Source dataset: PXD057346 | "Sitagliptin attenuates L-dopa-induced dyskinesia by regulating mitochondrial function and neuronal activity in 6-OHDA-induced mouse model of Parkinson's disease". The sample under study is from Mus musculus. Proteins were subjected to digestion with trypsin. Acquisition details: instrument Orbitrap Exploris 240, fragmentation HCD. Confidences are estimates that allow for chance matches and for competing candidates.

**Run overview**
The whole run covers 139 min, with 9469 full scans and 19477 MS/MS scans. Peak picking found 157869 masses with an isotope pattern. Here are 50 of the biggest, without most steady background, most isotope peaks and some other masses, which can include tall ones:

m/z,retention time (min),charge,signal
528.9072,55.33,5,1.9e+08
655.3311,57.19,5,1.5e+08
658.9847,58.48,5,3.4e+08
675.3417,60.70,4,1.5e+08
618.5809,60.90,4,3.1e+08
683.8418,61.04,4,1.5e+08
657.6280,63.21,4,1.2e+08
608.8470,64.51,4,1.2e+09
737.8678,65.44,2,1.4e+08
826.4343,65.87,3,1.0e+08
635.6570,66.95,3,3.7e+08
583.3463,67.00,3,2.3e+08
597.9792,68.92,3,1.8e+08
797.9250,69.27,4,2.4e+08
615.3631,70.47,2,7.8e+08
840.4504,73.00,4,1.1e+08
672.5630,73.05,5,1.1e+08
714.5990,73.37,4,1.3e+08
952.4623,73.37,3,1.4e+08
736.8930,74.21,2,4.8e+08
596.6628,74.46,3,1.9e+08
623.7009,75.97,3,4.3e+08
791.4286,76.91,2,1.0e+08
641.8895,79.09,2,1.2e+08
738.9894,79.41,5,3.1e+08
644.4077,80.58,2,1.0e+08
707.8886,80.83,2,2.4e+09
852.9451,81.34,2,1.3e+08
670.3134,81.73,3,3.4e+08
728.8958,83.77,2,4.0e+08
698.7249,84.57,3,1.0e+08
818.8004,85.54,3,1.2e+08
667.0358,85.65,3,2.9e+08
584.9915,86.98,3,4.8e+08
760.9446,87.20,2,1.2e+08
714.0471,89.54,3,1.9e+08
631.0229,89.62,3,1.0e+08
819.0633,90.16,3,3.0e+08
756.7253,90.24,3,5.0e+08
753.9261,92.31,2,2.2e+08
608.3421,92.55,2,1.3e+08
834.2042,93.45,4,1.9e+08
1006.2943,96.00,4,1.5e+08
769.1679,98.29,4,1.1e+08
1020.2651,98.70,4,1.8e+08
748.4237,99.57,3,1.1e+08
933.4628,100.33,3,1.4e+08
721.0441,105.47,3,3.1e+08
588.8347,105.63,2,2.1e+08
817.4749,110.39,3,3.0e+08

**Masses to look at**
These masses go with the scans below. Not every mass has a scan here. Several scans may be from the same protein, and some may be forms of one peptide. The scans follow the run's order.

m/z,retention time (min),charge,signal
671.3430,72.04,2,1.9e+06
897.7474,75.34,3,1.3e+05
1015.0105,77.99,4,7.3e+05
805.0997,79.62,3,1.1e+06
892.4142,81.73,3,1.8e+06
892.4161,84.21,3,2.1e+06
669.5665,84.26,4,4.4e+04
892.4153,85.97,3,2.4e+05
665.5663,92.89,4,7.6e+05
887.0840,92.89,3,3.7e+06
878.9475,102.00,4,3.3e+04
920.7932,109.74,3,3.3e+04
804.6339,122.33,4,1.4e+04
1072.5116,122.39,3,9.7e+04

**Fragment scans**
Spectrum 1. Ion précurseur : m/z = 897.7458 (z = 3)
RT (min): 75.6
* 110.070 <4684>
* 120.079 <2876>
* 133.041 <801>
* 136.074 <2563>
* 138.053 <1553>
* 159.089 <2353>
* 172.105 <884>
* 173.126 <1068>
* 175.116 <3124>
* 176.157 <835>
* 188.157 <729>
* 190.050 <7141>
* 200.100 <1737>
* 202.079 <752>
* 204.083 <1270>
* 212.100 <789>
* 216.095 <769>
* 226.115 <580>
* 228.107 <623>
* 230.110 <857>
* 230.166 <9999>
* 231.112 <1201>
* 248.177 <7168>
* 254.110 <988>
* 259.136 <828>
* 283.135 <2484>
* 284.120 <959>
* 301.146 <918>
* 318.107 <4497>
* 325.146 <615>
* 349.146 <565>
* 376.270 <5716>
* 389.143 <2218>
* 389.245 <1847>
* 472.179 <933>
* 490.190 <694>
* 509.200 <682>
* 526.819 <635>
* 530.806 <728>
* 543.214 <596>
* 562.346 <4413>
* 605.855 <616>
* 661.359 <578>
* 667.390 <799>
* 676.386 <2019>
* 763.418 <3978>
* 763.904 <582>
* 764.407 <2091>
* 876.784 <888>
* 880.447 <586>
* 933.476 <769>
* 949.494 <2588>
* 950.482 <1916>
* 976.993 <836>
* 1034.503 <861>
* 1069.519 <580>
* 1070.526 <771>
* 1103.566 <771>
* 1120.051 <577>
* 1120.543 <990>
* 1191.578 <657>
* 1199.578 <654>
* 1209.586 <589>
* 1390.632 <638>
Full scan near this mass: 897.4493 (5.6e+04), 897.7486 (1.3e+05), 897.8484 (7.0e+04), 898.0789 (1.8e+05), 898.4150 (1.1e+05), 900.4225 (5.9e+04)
Peak labels:
376.270,y1
562.346,y2
676.386,y3
763.418,y4
949.494,y5
190.050,b1
318.107,b2
389.143,b3
490.190,b4
254.110,b2-CH4SO
325.146,b3-CH4SO
472.179,b4-H2O
543.214,b5-H2O
283.135,int QAT-H2O
301.146,int QAT
661.359,int DSTK(tmt)
133.041,Imm-C(cam)
159.089,Imm-W
230.166,intact tag
Putative peptide: (ac)-M(ox)QATADSTK(tmt)M(ox)DC(cam)VWSNWK(tmt) [99%]
From: Reticulon (Rtn1, A3QM89)

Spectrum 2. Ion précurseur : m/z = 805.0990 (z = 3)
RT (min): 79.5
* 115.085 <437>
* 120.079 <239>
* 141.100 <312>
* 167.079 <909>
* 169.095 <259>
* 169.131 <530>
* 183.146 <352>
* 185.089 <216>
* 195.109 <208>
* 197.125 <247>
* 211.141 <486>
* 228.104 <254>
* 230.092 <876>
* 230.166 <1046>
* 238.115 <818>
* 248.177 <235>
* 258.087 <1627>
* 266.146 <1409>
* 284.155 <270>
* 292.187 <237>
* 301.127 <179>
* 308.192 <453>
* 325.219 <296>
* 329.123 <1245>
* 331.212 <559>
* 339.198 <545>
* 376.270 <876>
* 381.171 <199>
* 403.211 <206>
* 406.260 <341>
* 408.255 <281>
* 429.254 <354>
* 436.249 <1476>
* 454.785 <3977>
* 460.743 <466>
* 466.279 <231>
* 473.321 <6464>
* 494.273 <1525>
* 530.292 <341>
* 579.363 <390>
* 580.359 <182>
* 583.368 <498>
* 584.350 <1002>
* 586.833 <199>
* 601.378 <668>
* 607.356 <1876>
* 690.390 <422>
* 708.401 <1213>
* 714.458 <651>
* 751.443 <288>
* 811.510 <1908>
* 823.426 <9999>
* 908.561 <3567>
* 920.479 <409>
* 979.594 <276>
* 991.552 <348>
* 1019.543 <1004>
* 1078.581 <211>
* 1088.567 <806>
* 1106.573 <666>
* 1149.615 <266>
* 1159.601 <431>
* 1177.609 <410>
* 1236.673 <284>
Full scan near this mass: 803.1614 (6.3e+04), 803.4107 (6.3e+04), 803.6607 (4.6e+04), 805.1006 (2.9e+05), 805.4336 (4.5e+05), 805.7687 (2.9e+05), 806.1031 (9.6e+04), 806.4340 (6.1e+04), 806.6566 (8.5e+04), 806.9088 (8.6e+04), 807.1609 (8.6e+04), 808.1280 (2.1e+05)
Peak labels:
376.270,y1
473.321,y2
601.378,y3
714.458,y4
811.510,y5
406.260,y5++
908.561,y6
454.785,y6++
979.594,y7
1236.673,y9
331.212,b1
494.273,b2
607.356,b3
708.401,b4
823.426,b5
920.479,b6
1019.543,b7
1106.573,b8
1177.609,b9
583.368,y3-H2O
584.350,y3-NH3
690.390,b4-H2O
1088.567,b8-H2O
1159.601,b9-H2O
466.279,a2
579.363,a3
991.552,a7
1078.581,a8
1149.615,a9
141.100,int AP-CO
169.095,int AP
169.131,int PV-CO
183.146,int PL-CO
195.109,int PP
197.125,int PV
211.141,int PL
230.092,int PC(cam)-CO
258.087,int PC(cam)
266.146,int APP
284.155,int PVS
308.192,int PPL
329.123,int APC(cam)
339.198,int PLQ
436.249,int PPLQ
230.166,intact tag
Putative peptide: (tmt)-TYITDPVSAPC(cam)APPLQPK(tmt) [99%]
From: Lipoma-preferred partner homolog (Lpp, Q8BFW7)

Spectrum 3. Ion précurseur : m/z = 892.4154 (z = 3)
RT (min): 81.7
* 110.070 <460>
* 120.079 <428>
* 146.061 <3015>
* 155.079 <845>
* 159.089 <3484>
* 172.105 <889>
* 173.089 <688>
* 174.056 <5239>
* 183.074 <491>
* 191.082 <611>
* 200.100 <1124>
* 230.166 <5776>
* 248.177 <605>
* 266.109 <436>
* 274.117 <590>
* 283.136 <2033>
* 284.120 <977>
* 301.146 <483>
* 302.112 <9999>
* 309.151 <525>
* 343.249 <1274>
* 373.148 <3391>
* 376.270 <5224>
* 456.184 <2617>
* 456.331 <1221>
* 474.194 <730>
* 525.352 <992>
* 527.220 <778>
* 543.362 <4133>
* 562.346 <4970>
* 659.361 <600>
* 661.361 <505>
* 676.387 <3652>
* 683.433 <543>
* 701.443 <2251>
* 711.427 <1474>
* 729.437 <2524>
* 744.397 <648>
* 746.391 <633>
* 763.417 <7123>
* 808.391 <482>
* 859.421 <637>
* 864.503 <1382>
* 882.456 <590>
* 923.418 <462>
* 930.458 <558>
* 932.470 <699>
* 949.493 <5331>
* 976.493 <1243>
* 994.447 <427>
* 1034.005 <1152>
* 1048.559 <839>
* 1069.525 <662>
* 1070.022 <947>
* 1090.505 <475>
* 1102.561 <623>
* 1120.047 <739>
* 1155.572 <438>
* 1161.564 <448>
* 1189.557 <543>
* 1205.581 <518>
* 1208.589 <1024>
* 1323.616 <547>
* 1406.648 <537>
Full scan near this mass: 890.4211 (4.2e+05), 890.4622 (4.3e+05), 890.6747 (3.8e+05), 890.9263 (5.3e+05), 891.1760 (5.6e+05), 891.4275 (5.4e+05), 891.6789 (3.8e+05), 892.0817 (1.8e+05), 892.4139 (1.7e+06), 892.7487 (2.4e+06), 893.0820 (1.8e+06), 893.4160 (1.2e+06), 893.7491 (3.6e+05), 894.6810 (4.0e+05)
Compared with scan 1, this peptide measures about 15.99 Da lighter. Shared peaks include scan 1's y1, y2, y3, y4 and y5. Moved by the same mass: scan 1's b1 to 174.056, b2 to 302.112, b3 to 373.148, b4 to 474.194.
Peak labels:
376.270,y1
562.346,y2
676.387,y3
763.417,y4
949.493,y5
1048.559,y6
1208.589,y7
1323.616,y8
174.056,b1
302.112,b2
373.148,b3
474.194,b4
1205.581,b9
659.361,y3-NH3
746.391,y4-NH3
932.470,y5-NH3
1406.648,y9-CH4SO
456.184,b4-H2O
527.220,b5-H2O
146.061,a1
274.117,a2
155.079,int AT-H2O
172.105,int QA-CO
173.089,int AT
200.100,int QA
283.136,int QAT-H2O
301.146,int QAT
661.361,int DSTK(tmt)
159.089,Imm-W
230.166,intact tag
Putative peptide: (ac)-MQATADSTK(tmt)M(ox)DC(cam)VWSNWK(tmt) [99%]
From: Reticulon (Rtn1, A3QM89)

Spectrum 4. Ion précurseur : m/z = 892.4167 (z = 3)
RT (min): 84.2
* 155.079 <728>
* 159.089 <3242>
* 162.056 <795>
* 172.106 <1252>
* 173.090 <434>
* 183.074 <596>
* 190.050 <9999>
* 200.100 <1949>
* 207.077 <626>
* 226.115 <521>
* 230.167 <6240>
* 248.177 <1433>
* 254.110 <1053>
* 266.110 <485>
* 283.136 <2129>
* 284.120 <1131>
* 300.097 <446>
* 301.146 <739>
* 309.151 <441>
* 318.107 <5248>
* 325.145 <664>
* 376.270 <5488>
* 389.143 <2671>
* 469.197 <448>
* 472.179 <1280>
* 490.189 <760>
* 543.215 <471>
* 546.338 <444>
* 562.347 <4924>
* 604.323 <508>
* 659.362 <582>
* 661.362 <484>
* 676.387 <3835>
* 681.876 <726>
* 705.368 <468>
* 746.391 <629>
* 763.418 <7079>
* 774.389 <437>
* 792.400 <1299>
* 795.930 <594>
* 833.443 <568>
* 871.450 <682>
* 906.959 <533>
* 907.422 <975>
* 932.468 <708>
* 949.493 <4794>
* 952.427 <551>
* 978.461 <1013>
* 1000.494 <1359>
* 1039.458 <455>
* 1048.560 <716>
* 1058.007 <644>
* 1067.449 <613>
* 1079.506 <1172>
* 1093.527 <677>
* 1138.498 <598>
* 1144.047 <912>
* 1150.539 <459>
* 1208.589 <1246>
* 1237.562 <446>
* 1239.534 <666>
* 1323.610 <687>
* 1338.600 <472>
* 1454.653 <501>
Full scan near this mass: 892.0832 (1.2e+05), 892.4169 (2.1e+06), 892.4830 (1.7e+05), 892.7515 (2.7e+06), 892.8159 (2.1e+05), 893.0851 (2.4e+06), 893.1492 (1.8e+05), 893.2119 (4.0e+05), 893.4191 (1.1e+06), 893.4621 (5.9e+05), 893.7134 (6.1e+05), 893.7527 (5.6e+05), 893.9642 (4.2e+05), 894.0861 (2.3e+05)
Same precursor as scan 3, but 2 min later. A modification may sit on another residue here, which would move the fragments between the two sites. Shared peaks include scan 3's y1, y2, y3, y4, y5, y6, y7 and y8.
Peak labels:
376.270,y1
562.347,y2
676.387,y3
763.418,y4
949.493,y5
1048.560,y6
1208.589,y7
1323.610,y8
1454.653,y9
1000.494,y12++
1058.007,y13++
1093.527,y14++
1144.047,y15++
190.050,b1
318.107,b2
389.143,b3
490.189,b4
659.362,y3-NH3
746.391,y4-NH3
932.468,y5-NH3
254.110,b2-CH4SO
300.097,b2-H2O
325.145,b3-CH4SO
472.179,b4-H2O
543.215,b5-H2O
162.056,a1
155.079,int AT-H2O
172.106,int QA-CO
173.090,int AT
200.100,int QA
283.136,int QAT-H2O
301.146,int QAT
546.338,int STK(tmt)
604.323,int K(tmt)MD
661.362,int DSTK(tmt)
705.368,int TK(tmt)MD
159.089,Imm-W
230.167,intact tag
Putative peptide: (ac)-M(ox)QATADSTK(tmt)MDC(cam)VWSNWK(tmt) [99%]
From: Reticulon (Rtn1, A3QM89)

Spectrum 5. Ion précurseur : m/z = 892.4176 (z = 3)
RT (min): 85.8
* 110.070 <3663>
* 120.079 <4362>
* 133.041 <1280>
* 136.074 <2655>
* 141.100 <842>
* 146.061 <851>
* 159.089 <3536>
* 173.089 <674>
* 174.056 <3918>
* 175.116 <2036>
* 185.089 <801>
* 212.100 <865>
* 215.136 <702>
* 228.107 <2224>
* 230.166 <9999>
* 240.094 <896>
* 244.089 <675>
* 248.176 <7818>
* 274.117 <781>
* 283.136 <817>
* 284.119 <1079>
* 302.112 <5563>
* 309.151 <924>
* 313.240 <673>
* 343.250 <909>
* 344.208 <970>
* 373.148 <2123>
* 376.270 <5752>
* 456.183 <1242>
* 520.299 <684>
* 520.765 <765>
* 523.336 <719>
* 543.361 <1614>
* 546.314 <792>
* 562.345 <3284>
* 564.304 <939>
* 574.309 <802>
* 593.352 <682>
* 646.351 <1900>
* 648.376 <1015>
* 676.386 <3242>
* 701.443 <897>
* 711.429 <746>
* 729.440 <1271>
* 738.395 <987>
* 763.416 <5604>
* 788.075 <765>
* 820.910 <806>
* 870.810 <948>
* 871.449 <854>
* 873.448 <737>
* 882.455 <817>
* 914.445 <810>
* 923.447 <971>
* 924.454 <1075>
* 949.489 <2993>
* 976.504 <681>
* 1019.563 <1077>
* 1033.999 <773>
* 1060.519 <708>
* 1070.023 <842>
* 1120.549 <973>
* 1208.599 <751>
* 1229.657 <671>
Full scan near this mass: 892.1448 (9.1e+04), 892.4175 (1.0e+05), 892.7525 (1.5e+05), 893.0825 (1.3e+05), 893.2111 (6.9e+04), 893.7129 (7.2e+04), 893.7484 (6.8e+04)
Same precursor as scan 4, but 2 min later. A modification may sit on another residue here, which would move the fragments between the two sites. The peaks in common include that scan's y1, y2, y3, y4, y5 and y7.
Peak labels:
376.270,y1
562.345,y2
676.386,y3
763.416,y4
949.489,y5
1208.599,y7
914.445,y10++
174.056,b1
302.112,b2
373.148,b3
882.455,y10-CH4SO++
456.183,b4-H2O
146.061,a1
274.117,a2
133.041,Imm-C(cam)
159.089,Imm-W
230.166,intact tag
Putative peptide: (ac)-MQATADSTK(tmt)M(ox)DC(cam)VWSNWK(tmt) [90%]
From: Reticulon (Rtn1, A3QM89)

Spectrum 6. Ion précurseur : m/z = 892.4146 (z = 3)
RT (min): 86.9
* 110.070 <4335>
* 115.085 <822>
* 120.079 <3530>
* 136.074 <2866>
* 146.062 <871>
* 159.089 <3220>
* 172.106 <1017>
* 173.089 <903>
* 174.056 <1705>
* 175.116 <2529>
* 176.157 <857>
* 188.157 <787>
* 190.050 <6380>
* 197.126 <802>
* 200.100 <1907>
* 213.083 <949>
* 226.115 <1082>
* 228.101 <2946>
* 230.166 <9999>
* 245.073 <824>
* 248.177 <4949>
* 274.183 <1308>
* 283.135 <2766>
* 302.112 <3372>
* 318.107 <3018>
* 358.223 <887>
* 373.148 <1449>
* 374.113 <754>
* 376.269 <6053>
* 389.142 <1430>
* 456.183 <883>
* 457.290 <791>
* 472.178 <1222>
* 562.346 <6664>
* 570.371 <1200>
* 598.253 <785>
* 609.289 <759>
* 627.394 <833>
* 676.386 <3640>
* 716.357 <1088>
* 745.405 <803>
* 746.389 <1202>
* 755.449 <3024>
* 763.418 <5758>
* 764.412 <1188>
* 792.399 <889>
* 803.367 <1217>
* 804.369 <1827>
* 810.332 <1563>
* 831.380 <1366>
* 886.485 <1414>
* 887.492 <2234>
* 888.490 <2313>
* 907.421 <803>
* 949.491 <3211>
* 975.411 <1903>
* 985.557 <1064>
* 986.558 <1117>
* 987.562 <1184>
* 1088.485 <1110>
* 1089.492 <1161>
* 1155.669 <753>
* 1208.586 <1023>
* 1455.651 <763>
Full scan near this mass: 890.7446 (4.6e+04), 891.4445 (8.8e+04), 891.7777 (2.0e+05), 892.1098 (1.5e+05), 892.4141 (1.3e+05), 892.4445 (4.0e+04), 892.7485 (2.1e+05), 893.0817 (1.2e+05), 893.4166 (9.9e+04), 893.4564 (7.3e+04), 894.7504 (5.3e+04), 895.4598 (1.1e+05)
Same precursor as scan 3, but 5 min later. A modification may sit on another residue here, which would move the fragments between the two sites. Recurring here: that scan's y1, y2, y3, y4, y5 and y7.
Peak labels:
376.269,y1
562.346,y2
676.386,y3
763.418,y4
949.491,y5
1208.586,y7
190.050,b1
318.107,b2
389.142,b3
745.405,y4-H2O
746.389,y4-NH3
472.178,b4-H2O
159.089,Imm-W
230.166,intact tag
Putative peptide: (ac)-M(ox)QATADSTK(tmt)MDC(cam)VWSNWK(tmt) [65%]; alternatively (ac)-MQATADSTK(tmt)M(ox)DC(cam)VWSNWK(tmt) [35%]
Same sequence; the site is what is uncertain.
From: Reticulon (Rtn1, A3QM89)

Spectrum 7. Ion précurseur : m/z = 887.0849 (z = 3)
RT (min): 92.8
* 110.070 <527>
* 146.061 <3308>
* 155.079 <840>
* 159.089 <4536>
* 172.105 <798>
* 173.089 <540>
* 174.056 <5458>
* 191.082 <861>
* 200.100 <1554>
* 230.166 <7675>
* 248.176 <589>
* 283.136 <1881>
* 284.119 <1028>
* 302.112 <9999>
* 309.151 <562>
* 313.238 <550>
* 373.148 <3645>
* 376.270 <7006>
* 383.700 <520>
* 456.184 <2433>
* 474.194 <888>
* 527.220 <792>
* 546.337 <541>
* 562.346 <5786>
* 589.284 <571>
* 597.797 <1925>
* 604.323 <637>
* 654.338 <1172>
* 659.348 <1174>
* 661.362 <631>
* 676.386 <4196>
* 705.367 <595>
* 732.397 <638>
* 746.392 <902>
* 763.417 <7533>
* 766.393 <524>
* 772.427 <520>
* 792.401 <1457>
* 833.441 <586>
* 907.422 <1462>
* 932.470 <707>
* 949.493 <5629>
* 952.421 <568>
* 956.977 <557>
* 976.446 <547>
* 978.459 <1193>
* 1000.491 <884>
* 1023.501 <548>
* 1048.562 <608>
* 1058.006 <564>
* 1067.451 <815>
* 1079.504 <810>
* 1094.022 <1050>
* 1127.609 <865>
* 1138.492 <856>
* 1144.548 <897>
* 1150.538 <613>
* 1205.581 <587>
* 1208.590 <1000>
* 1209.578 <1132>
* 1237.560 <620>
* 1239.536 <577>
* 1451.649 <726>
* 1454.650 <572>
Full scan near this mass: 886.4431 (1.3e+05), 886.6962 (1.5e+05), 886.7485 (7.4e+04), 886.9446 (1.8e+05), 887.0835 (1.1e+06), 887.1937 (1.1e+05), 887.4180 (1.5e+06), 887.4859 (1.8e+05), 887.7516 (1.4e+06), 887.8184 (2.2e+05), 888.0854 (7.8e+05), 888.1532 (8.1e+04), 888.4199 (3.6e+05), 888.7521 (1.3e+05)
Compared with scan 3, the neutral mass is about 15.99 Da lighter. Recurring here: scan 3's b9, y1, y2, y3, y4, y5, y6 and y7.
Peak labels:
376.270,y1
562.346,y2
676.386,y3
763.417,y4
949.493,y5
1048.562,y6
1208.590,y7
1454.650,y9
956.977,y11++
1000.491,y12++
1058.006,y13++
174.056,b1
302.112,b2
373.148,b3
474.194,b4
1205.581,b9
1451.649,b11
746.392,y4-NH3
932.470,y5-NH3
456.184,b4-H2O
527.220,b5-H2O
146.061,a1
155.079,int AT-H2O
172.105,int QA-CO
173.089,int AT
200.100,int QA
546.337,int STK(tmt)
604.323,int K(tmt)MD
661.362,int DSTK(tmt)
705.367,int TK(tmt)MD
159.089,Imm-W
230.166,intact tag
Putative peptide: (ac)-MQATADSTK(tmt)MDC(cam)VWSNWK(tmt) [99%]
From: Reticulon (Rtn1, A3QM89)

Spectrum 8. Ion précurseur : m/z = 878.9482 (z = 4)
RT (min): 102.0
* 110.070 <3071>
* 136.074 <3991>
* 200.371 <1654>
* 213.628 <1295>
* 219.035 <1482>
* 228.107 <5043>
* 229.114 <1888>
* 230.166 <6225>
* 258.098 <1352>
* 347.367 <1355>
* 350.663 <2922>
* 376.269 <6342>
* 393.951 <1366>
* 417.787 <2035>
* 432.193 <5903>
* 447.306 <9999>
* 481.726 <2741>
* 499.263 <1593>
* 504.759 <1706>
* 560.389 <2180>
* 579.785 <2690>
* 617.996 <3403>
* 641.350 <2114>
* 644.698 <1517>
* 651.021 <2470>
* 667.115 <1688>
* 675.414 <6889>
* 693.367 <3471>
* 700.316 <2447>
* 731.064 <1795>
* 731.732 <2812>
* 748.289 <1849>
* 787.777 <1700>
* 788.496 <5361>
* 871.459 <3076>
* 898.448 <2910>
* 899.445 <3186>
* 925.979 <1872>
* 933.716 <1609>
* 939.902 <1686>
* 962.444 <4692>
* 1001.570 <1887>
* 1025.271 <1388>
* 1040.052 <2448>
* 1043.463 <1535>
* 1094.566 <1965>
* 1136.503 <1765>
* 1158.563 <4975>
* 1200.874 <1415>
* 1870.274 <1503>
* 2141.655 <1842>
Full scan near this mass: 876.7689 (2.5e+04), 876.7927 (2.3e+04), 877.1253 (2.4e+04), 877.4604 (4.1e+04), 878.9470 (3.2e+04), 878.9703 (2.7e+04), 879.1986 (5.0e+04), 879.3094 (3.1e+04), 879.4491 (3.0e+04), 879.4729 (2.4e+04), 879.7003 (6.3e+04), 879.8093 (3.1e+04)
Peak labels:
376.269,y1
447.306,y2
560.389,y3
675.414,y4
788.496,y5
700.316,b4
350.663,b4++
432.193,b5++
962.444,b6
481.726,b6++
1158.563,b8
579.785,b8++
1043.463,b17++
499.263,b3-CH4SO
898.448,b6-CH4SO
1094.566,b8-CH4SO
229.114,int VE
110.070,Imm-H
136.074,Imm-Y
230.166,intact tag
899.445,b6-CH4SO isotope
Putative peptide: (tmt)-M(ox)ADHYVPVPGGPNNNNYANVELILDIAK(tmt) [90%]
From: Acetyl-CoA carboxylase 1 (Acaca, Q5SWU9)

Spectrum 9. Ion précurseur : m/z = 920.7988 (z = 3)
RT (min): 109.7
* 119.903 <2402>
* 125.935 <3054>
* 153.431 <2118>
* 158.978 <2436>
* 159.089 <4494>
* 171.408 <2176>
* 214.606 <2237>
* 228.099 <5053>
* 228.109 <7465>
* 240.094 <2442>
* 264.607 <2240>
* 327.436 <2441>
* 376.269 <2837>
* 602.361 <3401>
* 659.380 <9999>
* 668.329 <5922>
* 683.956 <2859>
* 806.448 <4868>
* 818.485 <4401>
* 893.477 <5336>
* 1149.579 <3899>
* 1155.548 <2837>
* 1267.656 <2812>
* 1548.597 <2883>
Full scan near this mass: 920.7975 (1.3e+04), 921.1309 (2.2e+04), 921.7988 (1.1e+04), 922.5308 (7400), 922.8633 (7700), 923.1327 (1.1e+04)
Peak labels:
376.269,y1
602.361,y3
659.380,y4
806.448,y5
893.477,y6
818.485,b5
1149.579,b8
159.089,Imm-W
Putative peptide: (tmt)-LLFSQGC(cam)NWIQQYSFGPEK(tmt) [90%]
From: Inactive ubiquitin thioesterase OTULINL (Otulinl, Q3TVP5)

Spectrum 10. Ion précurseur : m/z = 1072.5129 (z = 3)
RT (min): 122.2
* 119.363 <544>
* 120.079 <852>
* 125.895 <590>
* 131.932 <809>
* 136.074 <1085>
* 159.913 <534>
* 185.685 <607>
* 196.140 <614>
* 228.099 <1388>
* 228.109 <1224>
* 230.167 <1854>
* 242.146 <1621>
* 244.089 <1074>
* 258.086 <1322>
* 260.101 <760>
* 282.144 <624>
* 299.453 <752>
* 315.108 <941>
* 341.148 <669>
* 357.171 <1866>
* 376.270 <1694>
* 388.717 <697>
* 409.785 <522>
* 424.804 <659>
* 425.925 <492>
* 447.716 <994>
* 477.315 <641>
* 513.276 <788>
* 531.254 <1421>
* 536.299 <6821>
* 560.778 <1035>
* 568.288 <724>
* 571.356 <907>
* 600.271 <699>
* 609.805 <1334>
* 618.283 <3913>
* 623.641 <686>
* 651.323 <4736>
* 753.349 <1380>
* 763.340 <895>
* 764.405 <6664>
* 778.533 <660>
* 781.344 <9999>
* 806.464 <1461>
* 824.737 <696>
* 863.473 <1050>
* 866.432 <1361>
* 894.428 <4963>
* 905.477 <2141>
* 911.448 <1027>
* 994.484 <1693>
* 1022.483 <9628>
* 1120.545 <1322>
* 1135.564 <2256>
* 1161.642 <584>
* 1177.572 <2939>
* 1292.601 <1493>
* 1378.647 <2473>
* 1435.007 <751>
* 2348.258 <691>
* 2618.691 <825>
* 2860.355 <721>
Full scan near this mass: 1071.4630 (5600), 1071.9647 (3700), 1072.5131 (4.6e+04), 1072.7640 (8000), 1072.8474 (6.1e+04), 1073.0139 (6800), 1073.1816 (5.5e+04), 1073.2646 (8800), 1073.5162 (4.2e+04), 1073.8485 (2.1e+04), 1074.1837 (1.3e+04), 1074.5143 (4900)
Peak labels:
376.270,y1
536.299,y2
651.323,y3
764.405,y4
863.473,y5
1120.545,y7
560.778,y7++
1177.572,y8
1292.601,y9
531.254,b3
618.283,b4
781.344,b5
894.428,b6
1022.483,b7
1135.564,b8
1378.647,b10
600.271,b4-H2O
763.340,b5-H2O
753.349,a5
866.432,a6
994.484,a7
242.146,int LQ
244.089,int QD
258.086,int PC(cam)
260.101,int C(cam)V
315.108,int GPC(cam)
357.171,int LQD
120.079,Imm-F
136.074,Imm-Y
230.167,intact tag
Putative peptide: (tmt)-DGESYLQLQDLLDGFDGPC(cam)VLDC(cam)K(tmt) [99%]
From: Inositol-trisphosphate 3-kinase A (Itpka, Q8R071)

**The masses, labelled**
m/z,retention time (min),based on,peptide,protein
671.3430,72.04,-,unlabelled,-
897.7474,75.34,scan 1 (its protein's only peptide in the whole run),(ac)-M(ox)QATADSTK(tmt)M(ox)DC(cam)VWSNWK(tmt),Rtn1 (rests on one peptide)
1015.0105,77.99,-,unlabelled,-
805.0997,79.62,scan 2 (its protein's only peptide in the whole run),(tmt)-TYITDPVSAPC(cam)APPLQPK(tmt),Lpp (rests on one peptide)
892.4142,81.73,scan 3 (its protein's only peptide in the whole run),(ac)-MQATADSTK(tmt)M(ox)DC(cam)VWSNWK(tmt),Rtn1 (rests on one peptide)
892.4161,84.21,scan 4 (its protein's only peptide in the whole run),(ac)-M(ox)QATADSTK(tmt)MDC(cam)VWSNWK(tmt),Rtn1 (rests on one peptide)
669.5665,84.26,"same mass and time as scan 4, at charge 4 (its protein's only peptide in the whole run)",(ac)-M(ox)QATADSTK(tmt)MDC(cam)VWSNWK(tmt),Rtn1 (rests on one peptide)
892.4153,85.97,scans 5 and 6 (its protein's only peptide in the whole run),(ac)-MQATADSTK(tmt)M(ox)DC(cam)VWSNWK(tmt),Rtn1 (rests on one peptide)
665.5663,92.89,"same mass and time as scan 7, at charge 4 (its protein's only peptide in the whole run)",(ac)-MQATADSTK(tmt)MDC(cam)VWSNWK(tmt),Rtn1 (rests on one peptide)
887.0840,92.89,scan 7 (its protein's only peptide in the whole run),(ac)-MQATADSTK(tmt)MDC(cam)VWSNWK(tmt),Rtn1 (rests on one peptide)
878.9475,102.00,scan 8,(tmt)-M(ox)ADHYVPVPGGPNNNNYANVELILDIAK(tmt),Acaca
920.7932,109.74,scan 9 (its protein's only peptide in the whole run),(tmt)-LLFSQGC(cam)NWIQQYSFGPEK(tmt),Otulinl (rests on one peptide)
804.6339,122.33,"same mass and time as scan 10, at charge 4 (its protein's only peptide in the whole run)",(tmt)-DGESYLQLQDLLDGFDGPC(cam)VLDC(cam)K(tmt),Itpka (rests on one peptide)
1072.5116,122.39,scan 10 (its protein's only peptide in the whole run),(tmt)-DGESYLQLQDLLDGFDGPC(cam)VLDC(cam)K(tmt),Itpka (rests on one peptide)